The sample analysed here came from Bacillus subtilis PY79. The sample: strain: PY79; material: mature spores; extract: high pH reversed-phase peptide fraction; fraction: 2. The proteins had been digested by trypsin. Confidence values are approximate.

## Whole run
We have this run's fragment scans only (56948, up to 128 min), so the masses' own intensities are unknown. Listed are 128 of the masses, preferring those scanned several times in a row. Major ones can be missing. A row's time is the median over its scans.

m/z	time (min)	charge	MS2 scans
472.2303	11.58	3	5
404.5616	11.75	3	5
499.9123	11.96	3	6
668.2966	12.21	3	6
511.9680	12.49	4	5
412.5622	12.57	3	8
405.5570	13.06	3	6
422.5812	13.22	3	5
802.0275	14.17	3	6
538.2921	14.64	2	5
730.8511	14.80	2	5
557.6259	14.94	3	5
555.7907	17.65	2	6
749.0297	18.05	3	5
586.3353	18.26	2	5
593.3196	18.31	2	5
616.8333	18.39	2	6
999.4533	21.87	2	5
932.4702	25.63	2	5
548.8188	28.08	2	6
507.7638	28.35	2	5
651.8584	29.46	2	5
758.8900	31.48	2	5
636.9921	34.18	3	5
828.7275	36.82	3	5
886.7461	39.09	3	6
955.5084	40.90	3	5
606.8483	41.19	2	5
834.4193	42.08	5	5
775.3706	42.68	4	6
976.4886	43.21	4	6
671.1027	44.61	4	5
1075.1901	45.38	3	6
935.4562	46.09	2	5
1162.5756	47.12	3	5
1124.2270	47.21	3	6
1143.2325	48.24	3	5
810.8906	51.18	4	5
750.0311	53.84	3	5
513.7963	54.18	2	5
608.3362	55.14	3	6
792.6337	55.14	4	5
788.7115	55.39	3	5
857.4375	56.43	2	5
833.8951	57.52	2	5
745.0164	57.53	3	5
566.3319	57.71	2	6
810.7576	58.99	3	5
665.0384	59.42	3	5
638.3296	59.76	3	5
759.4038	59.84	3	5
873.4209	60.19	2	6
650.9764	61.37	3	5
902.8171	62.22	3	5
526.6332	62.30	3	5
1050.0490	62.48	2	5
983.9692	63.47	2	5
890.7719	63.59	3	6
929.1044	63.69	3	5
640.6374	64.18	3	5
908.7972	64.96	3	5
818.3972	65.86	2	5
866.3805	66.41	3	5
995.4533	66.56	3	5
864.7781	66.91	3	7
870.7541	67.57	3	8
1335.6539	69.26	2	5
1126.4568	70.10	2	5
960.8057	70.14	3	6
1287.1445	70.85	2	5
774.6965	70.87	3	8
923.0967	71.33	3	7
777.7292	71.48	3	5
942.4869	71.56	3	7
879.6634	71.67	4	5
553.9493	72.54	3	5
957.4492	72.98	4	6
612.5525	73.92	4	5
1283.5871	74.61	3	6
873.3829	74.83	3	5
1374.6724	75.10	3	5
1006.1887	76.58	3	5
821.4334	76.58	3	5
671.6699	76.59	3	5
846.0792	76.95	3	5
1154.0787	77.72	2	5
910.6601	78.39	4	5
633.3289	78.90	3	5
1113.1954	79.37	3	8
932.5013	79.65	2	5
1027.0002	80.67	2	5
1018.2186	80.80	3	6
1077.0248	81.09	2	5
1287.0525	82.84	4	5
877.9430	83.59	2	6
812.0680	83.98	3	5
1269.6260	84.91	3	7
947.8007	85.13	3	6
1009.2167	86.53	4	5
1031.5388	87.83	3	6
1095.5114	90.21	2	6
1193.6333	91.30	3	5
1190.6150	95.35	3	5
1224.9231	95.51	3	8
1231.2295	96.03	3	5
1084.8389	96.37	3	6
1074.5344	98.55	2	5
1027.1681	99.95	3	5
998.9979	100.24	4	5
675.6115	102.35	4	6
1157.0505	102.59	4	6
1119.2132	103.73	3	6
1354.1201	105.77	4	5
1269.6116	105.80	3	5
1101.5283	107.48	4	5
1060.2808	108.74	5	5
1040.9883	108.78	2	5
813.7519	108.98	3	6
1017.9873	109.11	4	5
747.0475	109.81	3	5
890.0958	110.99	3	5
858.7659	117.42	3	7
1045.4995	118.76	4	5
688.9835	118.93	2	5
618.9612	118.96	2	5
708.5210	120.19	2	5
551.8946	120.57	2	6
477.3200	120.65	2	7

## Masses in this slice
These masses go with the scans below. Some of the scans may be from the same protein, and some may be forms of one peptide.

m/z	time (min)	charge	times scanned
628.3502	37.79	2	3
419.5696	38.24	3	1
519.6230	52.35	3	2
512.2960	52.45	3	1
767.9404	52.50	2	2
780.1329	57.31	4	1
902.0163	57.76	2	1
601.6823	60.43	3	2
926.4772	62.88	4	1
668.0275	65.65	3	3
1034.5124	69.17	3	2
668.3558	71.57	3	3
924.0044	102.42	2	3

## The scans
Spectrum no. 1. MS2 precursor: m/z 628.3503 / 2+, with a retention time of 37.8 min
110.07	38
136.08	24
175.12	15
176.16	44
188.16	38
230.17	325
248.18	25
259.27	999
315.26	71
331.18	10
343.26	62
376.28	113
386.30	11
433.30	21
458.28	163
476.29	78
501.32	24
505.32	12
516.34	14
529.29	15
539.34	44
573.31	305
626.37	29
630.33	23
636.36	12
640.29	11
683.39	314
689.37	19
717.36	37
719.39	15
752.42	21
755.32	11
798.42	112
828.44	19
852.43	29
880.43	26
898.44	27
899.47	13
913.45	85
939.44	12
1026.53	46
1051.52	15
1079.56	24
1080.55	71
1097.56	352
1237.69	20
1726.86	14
Peptide matches:
  (tmt)-LDDGSYK(tmt) (99%)
Source protein: Ribonuclease R (rnr, O32231)
Peak annotations:
immonium Y 136.08
tag ion 230.17
a1 315.26
b1 343.26
y1 376.28
b2 458.28
y2 539.34
b3 573.31
y3 626.37
b4 630.33
y4 683.39
a5 689.37
b5 717.36
y5 798.42
a6 852.43
b6 880.43
y6 913.45

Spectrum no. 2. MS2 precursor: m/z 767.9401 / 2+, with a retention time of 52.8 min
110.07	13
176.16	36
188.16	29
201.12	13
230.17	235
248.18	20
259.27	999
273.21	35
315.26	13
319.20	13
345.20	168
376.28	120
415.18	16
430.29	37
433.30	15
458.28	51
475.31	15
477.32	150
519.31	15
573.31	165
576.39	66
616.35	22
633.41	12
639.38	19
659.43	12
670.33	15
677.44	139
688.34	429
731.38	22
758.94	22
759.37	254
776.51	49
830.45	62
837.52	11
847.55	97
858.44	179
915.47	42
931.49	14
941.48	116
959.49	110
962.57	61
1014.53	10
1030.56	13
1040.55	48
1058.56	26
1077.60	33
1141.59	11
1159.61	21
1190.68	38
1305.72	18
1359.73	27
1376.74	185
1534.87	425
Peptide matches:
  (tmt)-DLDDAVTVTK(tmt) (99%)
Source protein: Ribonuclease R (rnr, O32231)
Peak annotations:
internal VT 201.12
tag ion 230.17
b1 345.20
y1 376.28
internal LDDA 415.18
a2 430.29
b2 458.28
y2 477.32
b3 573.31
y3 576.39
y4-H2O 659.43
b4-H2O 670.33
y4 677.44
b4 688.34
a5 731.38
precursor-H2O²⁺ 758.94
b5 759.37
y5 776.51
a6 830.45
y6 847.55
b6 858.44
a7 931.49
b7-H2O 941.48
b7 959.49
y7 962.57
a8 1030.56
b8-H2O 1040.55
b8 1058.56
y8 1077.60
b9-H2O 1141.59
b9 1159.61
y9 1190.68
precursor 1534.87

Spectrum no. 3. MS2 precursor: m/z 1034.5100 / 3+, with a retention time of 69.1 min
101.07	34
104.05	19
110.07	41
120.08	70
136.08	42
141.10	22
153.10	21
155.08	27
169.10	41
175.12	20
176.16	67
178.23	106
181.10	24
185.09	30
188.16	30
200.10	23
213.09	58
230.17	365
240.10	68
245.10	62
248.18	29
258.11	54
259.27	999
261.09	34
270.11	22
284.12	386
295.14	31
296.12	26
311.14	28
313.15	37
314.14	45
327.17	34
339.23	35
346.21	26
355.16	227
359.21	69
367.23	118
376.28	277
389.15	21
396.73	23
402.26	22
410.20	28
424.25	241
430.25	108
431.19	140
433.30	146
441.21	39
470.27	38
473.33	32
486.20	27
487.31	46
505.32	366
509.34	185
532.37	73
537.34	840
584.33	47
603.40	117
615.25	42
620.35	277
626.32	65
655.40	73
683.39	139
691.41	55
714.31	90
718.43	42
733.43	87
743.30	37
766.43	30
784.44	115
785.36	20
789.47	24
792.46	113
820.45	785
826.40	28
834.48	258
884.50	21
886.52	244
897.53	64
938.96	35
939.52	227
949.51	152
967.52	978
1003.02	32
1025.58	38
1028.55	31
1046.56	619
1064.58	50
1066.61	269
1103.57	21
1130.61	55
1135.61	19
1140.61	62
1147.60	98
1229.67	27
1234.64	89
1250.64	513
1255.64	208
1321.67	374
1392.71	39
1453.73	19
Peptide matches:
  (tmt)-HGLPGEFPADAMEQASSTPDTIDEK(tmt) (99%)
Source protein: Ribonuclease R (rnr, O32231)
Peak annotations:
immonium Q 101.07
immonium M 104.05
immonium H 110.07
immonium F 120.08
internal PA-CO 141.10
internal PG 155.08
internal PA 169.10
internal PD-CO 185.09
internal QA 200.10
internal PD 213.09
tag ion 230.17
internal EQ-H2O 240.10
internal EQ 258.11
internal ME 261.09
internal PGE 284.12
internal TPD-H2O 296.12
internal TPD 314.14
a1 339.23
b5²⁺ 346.21
internal PADA 355.16
b1 367.23
y1 376.28
internal MEQ 389.15
b2 424.25
internal PGEF 431.19
internal PADAM 486.20
y2-H2O 487.31
y2 505.32
a3 509.34
b3 537.34
internal PADAME 615.25
y3 620.35
b5 691.41
y4 733.43
a6 792.46
b6 820.45
y5 834.48
a7 939.52
y6 949.51
b7 967.52
y7-H2O 1028.55
y7 1046.56
b8 1064.58
b9 1135.61
y8 1147.60
y9 1234.64
b10 1250.64
b11 1321.67
y11 1392.71

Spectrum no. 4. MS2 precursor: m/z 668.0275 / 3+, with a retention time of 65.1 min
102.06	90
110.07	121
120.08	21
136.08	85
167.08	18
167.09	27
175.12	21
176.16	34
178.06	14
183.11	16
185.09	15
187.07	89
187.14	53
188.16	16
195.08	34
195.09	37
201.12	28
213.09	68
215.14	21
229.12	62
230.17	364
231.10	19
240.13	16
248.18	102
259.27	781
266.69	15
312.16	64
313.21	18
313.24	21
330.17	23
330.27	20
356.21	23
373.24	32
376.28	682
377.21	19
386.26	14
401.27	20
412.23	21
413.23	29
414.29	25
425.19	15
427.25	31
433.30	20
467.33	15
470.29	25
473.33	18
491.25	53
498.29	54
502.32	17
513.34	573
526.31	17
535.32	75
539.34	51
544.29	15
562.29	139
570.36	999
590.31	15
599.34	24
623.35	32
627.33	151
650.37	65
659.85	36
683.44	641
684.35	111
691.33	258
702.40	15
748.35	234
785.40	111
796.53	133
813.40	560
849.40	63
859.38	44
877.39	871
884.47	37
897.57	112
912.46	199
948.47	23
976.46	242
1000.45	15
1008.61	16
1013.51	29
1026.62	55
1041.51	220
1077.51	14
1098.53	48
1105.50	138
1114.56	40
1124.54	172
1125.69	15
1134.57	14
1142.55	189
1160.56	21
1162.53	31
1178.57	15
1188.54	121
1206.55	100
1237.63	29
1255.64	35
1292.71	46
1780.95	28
Peptide matches:
  (tmt)-M(ox)NAEGEVETILGHK(tmt) (99%)
Source protein: Ribonuclease R (rnr, O32231)
Peak annotations:
immonium E 102.06
immonium H 110.07
internal GH-CO 167.09
internal EG 187.07
internal TI-CO 187.14
internal GH 195.09
internal EV-CO 201.12
internal ET-H2O 213.09
internal TI 215.14
internal EV 229.12
tag ion 230.17
internal ET 231.10
internal VET-H2O 312.16
internal VET 330.17
y1 376.28
b1 377.21
b2-CH4SO 427.25
b2 491.25
b3-CH4SO 498.29
y2 513.34
b3 562.29
y3 570.36
b4-CH4SO 627.33
y4 683.44
b5-CH4SO 684.35
b4 691.33
b5 748.35
y5 796.53
b6-CH4SO 813.40
a6 849.40
b6-H2O 859.38
b6 877.39
y6 897.57
b7-CH4SO 912.46
a7 948.47
b7 976.46
y7-H2O 1008.61
y7 1026.62
b8-CH4SO 1041.51
a8 1077.51
b8 1105.50
y8 1125.69
b9-CH4SO 1142.55
b9-H2O 1188.54
b9 1206.55
b10-CH4SO 1255.64

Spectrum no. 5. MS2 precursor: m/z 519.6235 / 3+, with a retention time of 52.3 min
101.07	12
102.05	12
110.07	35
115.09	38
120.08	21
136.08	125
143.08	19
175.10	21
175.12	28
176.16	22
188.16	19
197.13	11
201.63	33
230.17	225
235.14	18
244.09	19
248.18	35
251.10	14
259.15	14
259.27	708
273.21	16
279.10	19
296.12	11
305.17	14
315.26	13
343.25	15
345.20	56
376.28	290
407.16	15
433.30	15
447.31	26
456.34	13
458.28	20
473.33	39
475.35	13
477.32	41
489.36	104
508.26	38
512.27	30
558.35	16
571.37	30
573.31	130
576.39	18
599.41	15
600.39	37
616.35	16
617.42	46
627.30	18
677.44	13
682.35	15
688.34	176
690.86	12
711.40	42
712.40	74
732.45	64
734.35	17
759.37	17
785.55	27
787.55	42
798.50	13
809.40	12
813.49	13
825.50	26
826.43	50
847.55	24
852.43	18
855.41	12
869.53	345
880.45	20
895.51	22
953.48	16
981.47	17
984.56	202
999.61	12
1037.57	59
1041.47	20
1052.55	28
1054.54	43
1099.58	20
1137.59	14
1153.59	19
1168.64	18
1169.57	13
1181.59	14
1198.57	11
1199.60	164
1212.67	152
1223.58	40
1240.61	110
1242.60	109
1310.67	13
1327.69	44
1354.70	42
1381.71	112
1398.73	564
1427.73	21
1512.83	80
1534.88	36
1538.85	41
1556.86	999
Peptide matches: no peptide assigned

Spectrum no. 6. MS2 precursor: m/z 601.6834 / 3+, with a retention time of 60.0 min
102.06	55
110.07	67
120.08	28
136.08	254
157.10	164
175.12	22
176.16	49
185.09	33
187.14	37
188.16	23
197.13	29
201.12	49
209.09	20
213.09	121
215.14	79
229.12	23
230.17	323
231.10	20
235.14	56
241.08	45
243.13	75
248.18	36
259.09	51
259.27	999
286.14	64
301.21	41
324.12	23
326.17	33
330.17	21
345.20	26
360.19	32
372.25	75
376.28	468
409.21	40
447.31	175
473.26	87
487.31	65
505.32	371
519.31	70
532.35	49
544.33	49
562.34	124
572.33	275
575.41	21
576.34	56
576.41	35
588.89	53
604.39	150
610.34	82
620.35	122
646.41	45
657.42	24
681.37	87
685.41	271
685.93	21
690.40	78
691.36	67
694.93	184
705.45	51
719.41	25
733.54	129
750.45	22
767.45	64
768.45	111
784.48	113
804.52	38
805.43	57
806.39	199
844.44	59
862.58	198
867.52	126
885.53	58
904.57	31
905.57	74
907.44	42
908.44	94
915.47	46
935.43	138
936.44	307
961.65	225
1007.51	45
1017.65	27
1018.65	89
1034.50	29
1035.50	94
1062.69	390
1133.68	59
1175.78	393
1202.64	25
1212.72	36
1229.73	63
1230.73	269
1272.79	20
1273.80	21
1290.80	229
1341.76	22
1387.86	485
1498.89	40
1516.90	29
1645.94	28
Peptide matches:
  (tmt)-DQVIVTIDGADAK(tmt) (99%)
Source protein: Ribonuclease R (rnr, O32231)
Peak annotations:
tag ion 230.17
b1 345.20
y1 376.28
y2 447.31
b2 473.26
a3 544.33
y3 562.34
b3 572.33
a4 657.42
b4 685.41
y5 690.40
b5-NH3 767.45
b5 784.48
y6 805.43
b6-H2O 867.52
b6 885.53

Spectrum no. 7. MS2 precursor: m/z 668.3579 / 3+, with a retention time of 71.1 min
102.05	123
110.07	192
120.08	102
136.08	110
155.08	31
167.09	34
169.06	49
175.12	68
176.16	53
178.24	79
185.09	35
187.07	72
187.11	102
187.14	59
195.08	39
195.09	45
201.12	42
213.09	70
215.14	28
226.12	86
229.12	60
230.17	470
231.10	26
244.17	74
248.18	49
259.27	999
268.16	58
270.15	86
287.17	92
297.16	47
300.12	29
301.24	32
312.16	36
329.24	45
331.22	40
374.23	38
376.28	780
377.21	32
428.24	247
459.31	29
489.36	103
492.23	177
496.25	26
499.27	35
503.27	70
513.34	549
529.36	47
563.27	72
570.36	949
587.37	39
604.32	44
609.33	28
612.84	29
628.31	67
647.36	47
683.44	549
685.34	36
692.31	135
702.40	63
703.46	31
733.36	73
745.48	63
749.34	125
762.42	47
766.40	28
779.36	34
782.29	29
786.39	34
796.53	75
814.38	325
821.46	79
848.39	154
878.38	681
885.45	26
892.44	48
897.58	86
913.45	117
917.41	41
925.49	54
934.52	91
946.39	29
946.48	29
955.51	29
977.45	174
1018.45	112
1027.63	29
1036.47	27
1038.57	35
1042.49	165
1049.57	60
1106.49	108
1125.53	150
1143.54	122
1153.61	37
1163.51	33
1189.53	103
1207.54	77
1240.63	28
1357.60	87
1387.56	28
Relative to scan 4, this peptide measures about 0.99 Da heavier. Shared peaks include that scan's b1, y1, y2, y3, y4, y5 and y6. Shifted by that mass: scan 4's b2 to 492.23, b3 to 563.27, b4 to 692.31, b5 to 749.34, b6 to 878.38.
Peptide matches:
  (tmt)-M(ox)N(deam)AEGEVETILGHK(tmt) (99%)
Source protein: Ribonuclease R (rnr, O32231)
Peak annotations:
immonium E 102.05
immonium H 110.07
internal GH-CO 167.09
internal N(deam)A 187.07
internal TI-CO 187.14
internal GH 195.09
internal EV-CO 201.12
internal ET-H2O 213.09
internal TI 215.14
internal EV 229.12
tag ion 230.17
internal ET 231.10
y1 376.28
b1 377.21
b2-CH4SO 428.24
b2 492.23
b3-CH4SO 499.27
y2 513.34
b3 563.27
y3 570.36
b4-CH4SO 628.31
y4 683.44
b5-CH4SO 685.34
b4 692.31
b5 749.34
y5 796.53
b6-CH4SO 814.38
b6 878.38
y6 897.58
b7-CH4SO 913.45
b7 977.45
b8-CH4SO 1042.49
b8 1106.49
b9-CH4SO 1143.54
b9-H2O 1189.53
b9 1207.54

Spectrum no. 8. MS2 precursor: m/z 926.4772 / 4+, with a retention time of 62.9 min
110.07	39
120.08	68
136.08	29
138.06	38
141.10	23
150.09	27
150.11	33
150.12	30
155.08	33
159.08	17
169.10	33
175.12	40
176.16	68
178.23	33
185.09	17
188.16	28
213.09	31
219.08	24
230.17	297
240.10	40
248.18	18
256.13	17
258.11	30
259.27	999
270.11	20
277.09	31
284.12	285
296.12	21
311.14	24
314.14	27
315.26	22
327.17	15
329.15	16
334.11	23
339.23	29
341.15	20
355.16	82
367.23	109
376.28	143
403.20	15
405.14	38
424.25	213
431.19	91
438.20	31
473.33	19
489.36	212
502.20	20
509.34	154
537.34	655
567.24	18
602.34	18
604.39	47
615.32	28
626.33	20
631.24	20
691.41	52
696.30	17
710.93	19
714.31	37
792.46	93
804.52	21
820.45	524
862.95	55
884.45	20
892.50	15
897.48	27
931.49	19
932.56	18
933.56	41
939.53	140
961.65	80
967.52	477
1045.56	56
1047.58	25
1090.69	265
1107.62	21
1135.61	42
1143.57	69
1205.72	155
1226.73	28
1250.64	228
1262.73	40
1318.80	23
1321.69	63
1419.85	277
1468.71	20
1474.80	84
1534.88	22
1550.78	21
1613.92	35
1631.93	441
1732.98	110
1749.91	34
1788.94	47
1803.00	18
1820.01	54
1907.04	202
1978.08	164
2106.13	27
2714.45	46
Compared with scan 3, this peptide measures about 601.37 Da heavier. Shared peaks include that scan's b3, b5, b6, b7, b9, b10, b11 and y1.
Peptide matches:
  (tmt)-HGLPGEFPADAM(ox)EQASSTPDTIDEK(tmt)DLK(tmt) (99%)
Source protein: Ribonuclease R (rnr, O32231)
Peak annotations:
immonium H 110.07
immonium F 120.08
internal PA-CO 141.10
internal PG 155.08
internal AS 159.08
internal PA 169.10
internal PD-CO 185.09
internal PD 213.09
internal AM(ox) 219.08
tag ion 230.17
internal EQ-H2O 240.10
internal EQ 258.11
internal M(ox)E 277.09
internal PGE 284.12
internal TPD-H2O 296.12
internal EQA-H2O 311.14
internal TPD 314.14
internal EQA 329.15
internal DAM(ox) 334.11
a1 339.23
internal PADA 355.16
b1 367.23
y1 376.28
internal M(ox)EQ 405.14
b2 424.25
internal PGEF 431.19
y2 489.36
internal PADAM(ox) 502.20
a3 509.34
b3 537.34
internal DEK(tmt) 602.34
y3 604.39
internal PADAM(ox)E 631.24
b5 691.41
a6 792.46
b6 820.45
a7 939.53
y4 961.65
b7 967.52
y5 1090.69
a9 1107.62
b9 1135.61
y6 1205.72
b10 1250.64
y7 1318.80
b11 1321.69
y8 1419.85
b12 1468.71
y9 1534.88
y10-H2O 1613.92
y10 1631.93
y11 1732.98
y12 1820.01
y13 1907.04
y14 1978.08
y15 2106.13

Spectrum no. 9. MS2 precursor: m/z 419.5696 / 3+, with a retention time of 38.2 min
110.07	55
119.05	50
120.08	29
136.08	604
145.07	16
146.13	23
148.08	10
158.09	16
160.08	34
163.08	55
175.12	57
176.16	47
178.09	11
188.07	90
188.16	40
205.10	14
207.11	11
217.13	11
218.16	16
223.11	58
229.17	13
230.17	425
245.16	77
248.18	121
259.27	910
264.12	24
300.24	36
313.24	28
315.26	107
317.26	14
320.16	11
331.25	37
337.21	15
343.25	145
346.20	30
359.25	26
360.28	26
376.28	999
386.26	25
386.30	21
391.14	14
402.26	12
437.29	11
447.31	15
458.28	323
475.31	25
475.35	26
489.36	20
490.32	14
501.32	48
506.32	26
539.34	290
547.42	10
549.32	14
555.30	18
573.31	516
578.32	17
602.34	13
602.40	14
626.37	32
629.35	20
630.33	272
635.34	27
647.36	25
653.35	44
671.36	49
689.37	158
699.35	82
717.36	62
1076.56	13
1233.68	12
Peptide matches:
  (tmt)-LDDGSYK(tmt) isolated at M+1 (99%)
Source protein: Ribonuclease R (rnr, O32231)
Peak annotations:
immonium Y 136.08
tag ion 230.17
a1 315.26
b1 343.25
y1-NH3 359.25
y1 376.28
b2 458.28
y2 539.34
b3-H2O 555.30
b3 573.31
a4 602.34
y3 626.37
b4 630.33
a5 689.37
b5-H2O 699.35
b5 717.36

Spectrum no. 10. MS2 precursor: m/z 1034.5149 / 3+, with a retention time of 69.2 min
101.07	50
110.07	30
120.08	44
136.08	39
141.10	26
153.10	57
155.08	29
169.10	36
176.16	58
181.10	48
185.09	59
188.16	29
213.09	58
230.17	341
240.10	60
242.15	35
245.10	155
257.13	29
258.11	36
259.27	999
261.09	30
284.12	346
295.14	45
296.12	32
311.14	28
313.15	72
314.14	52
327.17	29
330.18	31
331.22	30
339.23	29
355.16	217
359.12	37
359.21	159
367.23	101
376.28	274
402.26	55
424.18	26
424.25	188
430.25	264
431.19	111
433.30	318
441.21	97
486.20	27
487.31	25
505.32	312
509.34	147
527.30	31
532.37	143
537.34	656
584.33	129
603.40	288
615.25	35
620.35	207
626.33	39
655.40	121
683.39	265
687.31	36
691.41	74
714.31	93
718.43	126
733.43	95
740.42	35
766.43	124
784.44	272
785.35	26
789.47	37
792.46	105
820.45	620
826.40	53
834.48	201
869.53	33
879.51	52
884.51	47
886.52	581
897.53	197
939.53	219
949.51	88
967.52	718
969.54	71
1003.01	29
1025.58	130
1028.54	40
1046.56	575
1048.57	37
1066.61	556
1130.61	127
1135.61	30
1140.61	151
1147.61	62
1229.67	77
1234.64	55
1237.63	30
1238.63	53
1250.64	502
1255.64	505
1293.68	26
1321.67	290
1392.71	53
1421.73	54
The same precursor as scan 3 and at about the same time. Shared peaks include that scan's y3, y4, y5, y6, y7, y8, y9 and y11.
Peptide matches:
  (tmt)-HGLPGEFPADAMEQASSTPDTIDEK(tmt) (99%)
Source protein: Ribonuclease R (rnr, O32231)
Peak annotations:
immonium Q 101.07
immonium H 110.07
immonium F 120.08
tag ion 230.17
internal ADA 258.11
internal PGE 284.12
internal TPD-H2O 296.12
internal TPD 314.14
a1 339.23
internal PADA 355.16
b1 367.23
y1 376.28
b2 424.25
internal PGEF 431.19
internal PADAM 486.20
y2-H2O 487.31
y2 505.32
a3 509.34
b3 537.34
internal PADAME 615.25
y3 620.35
b5 691.41
y4 733.43
a6 792.46
b6 820.45
y5 834.48
a7 939.53
y6 949.51
b7 967.52
y7-H2O 1028.54
y7 1046.56
b9 1135.61
y8 1147.61
y9 1234.64
b10 1250.64
a11 1293.68
b11 1321.67
y11 1392.71

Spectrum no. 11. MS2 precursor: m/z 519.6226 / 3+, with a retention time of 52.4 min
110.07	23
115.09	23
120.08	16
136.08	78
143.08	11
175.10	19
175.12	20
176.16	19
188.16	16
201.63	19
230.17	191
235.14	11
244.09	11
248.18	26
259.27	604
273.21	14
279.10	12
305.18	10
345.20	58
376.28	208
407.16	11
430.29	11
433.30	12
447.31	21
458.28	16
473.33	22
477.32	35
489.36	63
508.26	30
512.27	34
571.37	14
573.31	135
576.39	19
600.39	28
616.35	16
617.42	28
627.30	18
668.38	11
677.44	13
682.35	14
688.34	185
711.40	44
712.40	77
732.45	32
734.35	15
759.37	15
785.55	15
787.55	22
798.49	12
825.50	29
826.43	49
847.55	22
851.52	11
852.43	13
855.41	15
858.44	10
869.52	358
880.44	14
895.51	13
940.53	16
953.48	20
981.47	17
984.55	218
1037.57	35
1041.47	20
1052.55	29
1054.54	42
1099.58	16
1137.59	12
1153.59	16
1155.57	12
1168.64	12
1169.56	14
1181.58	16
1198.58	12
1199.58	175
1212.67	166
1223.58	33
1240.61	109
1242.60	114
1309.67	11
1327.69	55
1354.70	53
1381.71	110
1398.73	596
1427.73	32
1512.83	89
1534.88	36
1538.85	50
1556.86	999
Peptide matches: no reliable match

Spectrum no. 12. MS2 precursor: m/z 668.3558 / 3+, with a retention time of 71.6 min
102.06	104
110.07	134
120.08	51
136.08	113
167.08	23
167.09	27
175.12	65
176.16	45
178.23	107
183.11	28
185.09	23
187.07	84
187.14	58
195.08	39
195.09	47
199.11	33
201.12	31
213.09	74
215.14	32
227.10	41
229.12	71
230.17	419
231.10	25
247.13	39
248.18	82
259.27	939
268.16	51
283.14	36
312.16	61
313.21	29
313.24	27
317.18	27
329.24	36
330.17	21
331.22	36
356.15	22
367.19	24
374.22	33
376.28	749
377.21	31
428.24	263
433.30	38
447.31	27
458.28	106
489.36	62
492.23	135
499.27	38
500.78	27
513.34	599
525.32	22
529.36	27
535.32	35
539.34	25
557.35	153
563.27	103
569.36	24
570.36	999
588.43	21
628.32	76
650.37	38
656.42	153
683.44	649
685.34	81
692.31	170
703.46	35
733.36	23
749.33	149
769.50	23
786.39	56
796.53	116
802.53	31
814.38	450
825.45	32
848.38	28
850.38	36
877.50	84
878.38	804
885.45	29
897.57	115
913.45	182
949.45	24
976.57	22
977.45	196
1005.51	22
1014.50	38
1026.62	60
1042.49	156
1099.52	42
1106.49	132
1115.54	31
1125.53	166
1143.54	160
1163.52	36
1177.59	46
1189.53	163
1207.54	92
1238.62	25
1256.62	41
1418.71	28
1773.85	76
The same precursor as scan 7. Shared peaks include scan 7's b8, b9, y1, y2, y3, y4, y5 and y6.
Peptide matches:
  (tmt)-M(ox)N(deam)AEGEVETILGHK(tmt) (99%)
Source protein: Ribonuclease R (rnr, O32231)
Peak annotations:
immonium E 102.06
immonium H 110.07
internal GH-CO 167.09
internal N(deam)A 187.07
internal TI-CO 187.14
internal GH 195.09
internal EV-CO 201.12
internal ET-H2O 213.09
internal TI 215.14
internal EV 229.12
tag ion 230.17
internal ET 231.10
internal VET-H2O 312.16
internal VET 330.17
y1 376.28
b1 377.21
b2-CH4SO 428.24
b2 492.23
b3-CH4SO 499.27
y2 513.34
b3 563.27
y3 570.36
b4-CH4SO 628.32
y4 683.44
b5-CH4SO 685.34
b4 692.31
b5 749.33
y5 796.53
b6-CH4SO 814.38
a6 850.38
b6 878.38
y6 897.57
b7-CH4SO 913.45
a7 949.45
b7 977.45
y7 1026.62
b8-CH4SO 1042.49
b8 1106.49
b9-CH4SO 1143.54
b9-H2O 1189.53
b9 1207.54
b10-CH4SO 1256.62

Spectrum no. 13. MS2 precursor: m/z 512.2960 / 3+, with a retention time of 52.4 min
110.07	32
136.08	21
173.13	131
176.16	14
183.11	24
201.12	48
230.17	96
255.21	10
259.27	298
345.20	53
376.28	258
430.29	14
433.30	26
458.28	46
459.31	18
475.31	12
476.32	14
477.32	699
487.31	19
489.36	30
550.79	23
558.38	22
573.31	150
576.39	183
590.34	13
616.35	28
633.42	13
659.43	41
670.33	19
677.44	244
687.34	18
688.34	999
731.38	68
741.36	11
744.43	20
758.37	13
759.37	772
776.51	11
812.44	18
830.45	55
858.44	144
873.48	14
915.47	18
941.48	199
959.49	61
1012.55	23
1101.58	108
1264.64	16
The same neutral mass as scan 2, in a different charge state and at about the same time. The peaks in common include scan 2's b5, b6, b7, y1, y2, y3, y4 and y5.
Peptide matches:
  (tmt)-DLDDAVTVTK(tmt) (99%)
Source protein: Ribonuclease R (rnr, O32231)
Peak annotations:
internal VT-CO 173.13
internal VT-H2O 183.11
internal VT 201.12
tag ion 230.17
b1 345.20
y1 376.28
a2 430.29
b2 458.28
y2-H2O 459.31
y2 477.32
y3-H2O 558.38
b3 573.31
y3 576.39
y4-H2O 659.43
b4-H2O 670.33
y4 677.44
b4 688.34
a5 731.38
b5-H2O 741.36
b5 759.37
y5 776.51
a6 830.45
b6 858.44
b7-H2O 941.48
b7 959.49

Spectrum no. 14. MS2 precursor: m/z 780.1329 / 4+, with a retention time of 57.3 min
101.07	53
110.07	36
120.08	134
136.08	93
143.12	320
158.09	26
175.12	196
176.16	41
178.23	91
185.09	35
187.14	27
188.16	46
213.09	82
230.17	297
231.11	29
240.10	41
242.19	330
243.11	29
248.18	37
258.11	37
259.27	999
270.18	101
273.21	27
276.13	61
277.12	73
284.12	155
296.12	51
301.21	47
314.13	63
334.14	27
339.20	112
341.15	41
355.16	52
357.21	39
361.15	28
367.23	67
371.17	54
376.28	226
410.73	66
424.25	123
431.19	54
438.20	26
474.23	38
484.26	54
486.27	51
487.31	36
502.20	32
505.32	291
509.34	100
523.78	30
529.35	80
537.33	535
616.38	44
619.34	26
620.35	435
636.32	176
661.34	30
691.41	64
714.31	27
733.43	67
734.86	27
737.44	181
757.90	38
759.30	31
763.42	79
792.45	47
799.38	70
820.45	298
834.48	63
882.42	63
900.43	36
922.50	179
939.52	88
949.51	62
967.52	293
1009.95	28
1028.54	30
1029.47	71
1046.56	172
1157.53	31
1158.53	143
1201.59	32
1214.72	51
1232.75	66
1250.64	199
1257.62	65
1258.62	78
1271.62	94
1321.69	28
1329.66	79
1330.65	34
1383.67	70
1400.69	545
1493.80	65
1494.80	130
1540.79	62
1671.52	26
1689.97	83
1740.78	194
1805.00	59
Relative to scan 10, this peptide measures about 15.98 Da heavier. Recurring here: that scan's b10, y1, y2, y3, y4, y5, y6 and y7.
Peptide matches:
  (tmt)-HGLPGEFPADAM(ox)EQASSTPDTIDEK(tmt) (99%)
Source protein: Ribonuclease R (rnr, O32231)
Peak annotations:
immonium Q 101.07
immonium H 110.07
immonium F 120.08
tag ion 230.17
internal ADA 258.11
internal PGE 284.12
internal TPD-H2O 296.12
internal TPD 314.13
internal GEF 334.14
internal PADA 355.16
b1 367.23
y1 376.28
b6²⁺ 410.73
b2 424.25
internal PGEF 431.19
b7²⁺ 484.26
y2-H2O 487.31
internal PADAM(ox) 502.20
y2 505.32
a3 509.34
y7²⁺ 523.78
b3 537.33
b4-H2O 616.38
y3 620.35
b11²⁺ 661.34
b5 691.41
y4 733.43
b12²⁺ 734.86
a6 792.45
b13²⁺ 799.38
b6 820.45
y5 834.48
a7 939.52
y6 949.51
b7 967.52
y7-H2O 1028.54
y7 1046.56
b10 1250.64
Further peaks fit a co-eluting peptide: (tmt)-AGYDYTEQLIR/2 at m/z 779.41, with y1 175.12, y4 529.35, b4 636.32, b6 900.43, y7 922.50, b7 1029.47, b8 1157.53, y10 1257.62

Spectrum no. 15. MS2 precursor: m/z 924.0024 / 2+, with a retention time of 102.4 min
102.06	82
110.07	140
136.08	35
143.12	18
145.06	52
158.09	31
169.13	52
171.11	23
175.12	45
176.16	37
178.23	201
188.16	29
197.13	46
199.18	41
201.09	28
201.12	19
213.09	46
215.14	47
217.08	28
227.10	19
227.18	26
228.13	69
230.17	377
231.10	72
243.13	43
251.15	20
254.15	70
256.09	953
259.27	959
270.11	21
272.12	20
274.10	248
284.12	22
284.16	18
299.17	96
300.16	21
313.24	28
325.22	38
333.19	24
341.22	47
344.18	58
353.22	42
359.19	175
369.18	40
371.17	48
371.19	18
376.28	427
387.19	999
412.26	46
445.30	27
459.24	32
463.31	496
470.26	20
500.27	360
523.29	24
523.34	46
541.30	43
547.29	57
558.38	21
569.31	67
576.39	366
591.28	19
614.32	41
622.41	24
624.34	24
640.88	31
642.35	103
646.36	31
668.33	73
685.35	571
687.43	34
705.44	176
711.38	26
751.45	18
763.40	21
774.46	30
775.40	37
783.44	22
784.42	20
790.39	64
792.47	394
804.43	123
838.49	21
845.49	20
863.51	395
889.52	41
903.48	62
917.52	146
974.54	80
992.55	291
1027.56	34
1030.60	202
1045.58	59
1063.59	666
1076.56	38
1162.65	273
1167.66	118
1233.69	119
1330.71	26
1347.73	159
Peptide matches:
  (tmt)-M(ox)EK(tmt)EAFMEK(tmt) isolated at M+1 (90%)
Source protein: Ribonuclease R (rnr, O32231)
Peak annotations:
immonium E 102.06
tag ion 230.17
y1 376.28
b5-H2O²⁺ 523.29
b3-H2O 845.49
b3 863.51
b4-H2O 974.54
b4 992.55
b5-H2O 1045.58
b5 1063.59

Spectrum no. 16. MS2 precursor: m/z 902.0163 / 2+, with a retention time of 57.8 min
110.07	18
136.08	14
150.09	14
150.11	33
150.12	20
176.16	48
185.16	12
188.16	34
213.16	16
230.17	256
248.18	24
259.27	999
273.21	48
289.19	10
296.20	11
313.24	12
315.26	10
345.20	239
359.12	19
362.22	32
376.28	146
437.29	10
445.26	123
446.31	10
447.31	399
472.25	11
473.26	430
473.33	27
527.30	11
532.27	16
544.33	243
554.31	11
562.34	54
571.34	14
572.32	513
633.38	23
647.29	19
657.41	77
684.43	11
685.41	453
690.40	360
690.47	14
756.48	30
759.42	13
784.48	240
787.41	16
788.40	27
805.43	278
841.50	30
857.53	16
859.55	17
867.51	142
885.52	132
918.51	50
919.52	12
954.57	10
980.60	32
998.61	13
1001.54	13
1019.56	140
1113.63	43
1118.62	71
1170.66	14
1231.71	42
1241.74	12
The same neutral mass as scan 6, at another charge, but 2 min earlier. The peaks in common include that scan's b4, b5, b6, y1, y2, y3, y5 and y6.
Peptide matches:
  (tmt)-DQVIVTIDGADAK(tmt) (99%)
Source protein: Ribonuclease R (rnr, O32231)
Peak annotations:
internal VI-CO 185.16
internal VI 213.16
tag ion 230.17
b1 345.20
internal DGAD 359.12
y1 376.28
a2 445.26
y2 447.31
b2 473.26
a3 544.33
b3-H2O 554.31
y3 562.34
b3 572.32
y4 633.38
a4 657.41
b4 685.41
y5 690.40
a5 756.48
b5 784.48
y6-H2O 787.41
y6-NH3 788.40
y6 805.43
a6 857.53
b6-H2O 867.51
b6 885.52
y7 918.51
b7-H2O 980.60
b7 998.61
y8-H2O 1001.54
y8 1019.56
b8 1113.63
y9 1118.62
b9 1170.66
y10 1231.71

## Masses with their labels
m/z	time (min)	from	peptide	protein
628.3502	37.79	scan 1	(tmt)-LDDGSYK(tmt)	rnr
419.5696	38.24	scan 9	(tmt)-LDDGSYK(tmt) isolated at M+1	rnr
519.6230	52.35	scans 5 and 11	unassigned	-
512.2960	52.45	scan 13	(tmt)-DLDDAVTVTK(tmt)	rnr
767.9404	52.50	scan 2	(tmt)-DLDDAVTVTK(tmt)	rnr
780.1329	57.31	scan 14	(tmt)-HGLPGEFPADAM(ox)EQASSTPDTIDEK(tmt)	rnr
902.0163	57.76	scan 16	(tmt)-DQVIVTIDGADAK(tmt)	rnr
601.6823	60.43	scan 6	(tmt)-DQVIVTIDGADAK(tmt)	rnr
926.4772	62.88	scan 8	(tmt)-HGLPGEFPADAM(ox)EQASSTPDTIDEK(tmt)DLK(tmt)	rnr
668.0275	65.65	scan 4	(tmt)-M(ox)NAEGEVETILGHK(tmt)	rnr
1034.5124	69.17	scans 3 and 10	(tmt)-HGLPGEFPADAMEQASSTPDTIDEK(tmt)	rnr
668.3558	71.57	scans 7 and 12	(tmt)-M(ox)N(deam)AEGEVETILGHK(tmt)	rnr
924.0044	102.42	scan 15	(tmt)-M(ox)EK(tmt)EAFMEK(tmt) isolated at M+1	rnr

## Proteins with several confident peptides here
- Scans 1, 2, 3, 4, 6, 7, 8, 9, 10, 12, 13, 14, 15 and 16: 7 peptides of Ribonuclease R (rnr, O32231). These scans cover residues 1-9, 192-205, 219-246 and 253-282 of its 779 residues.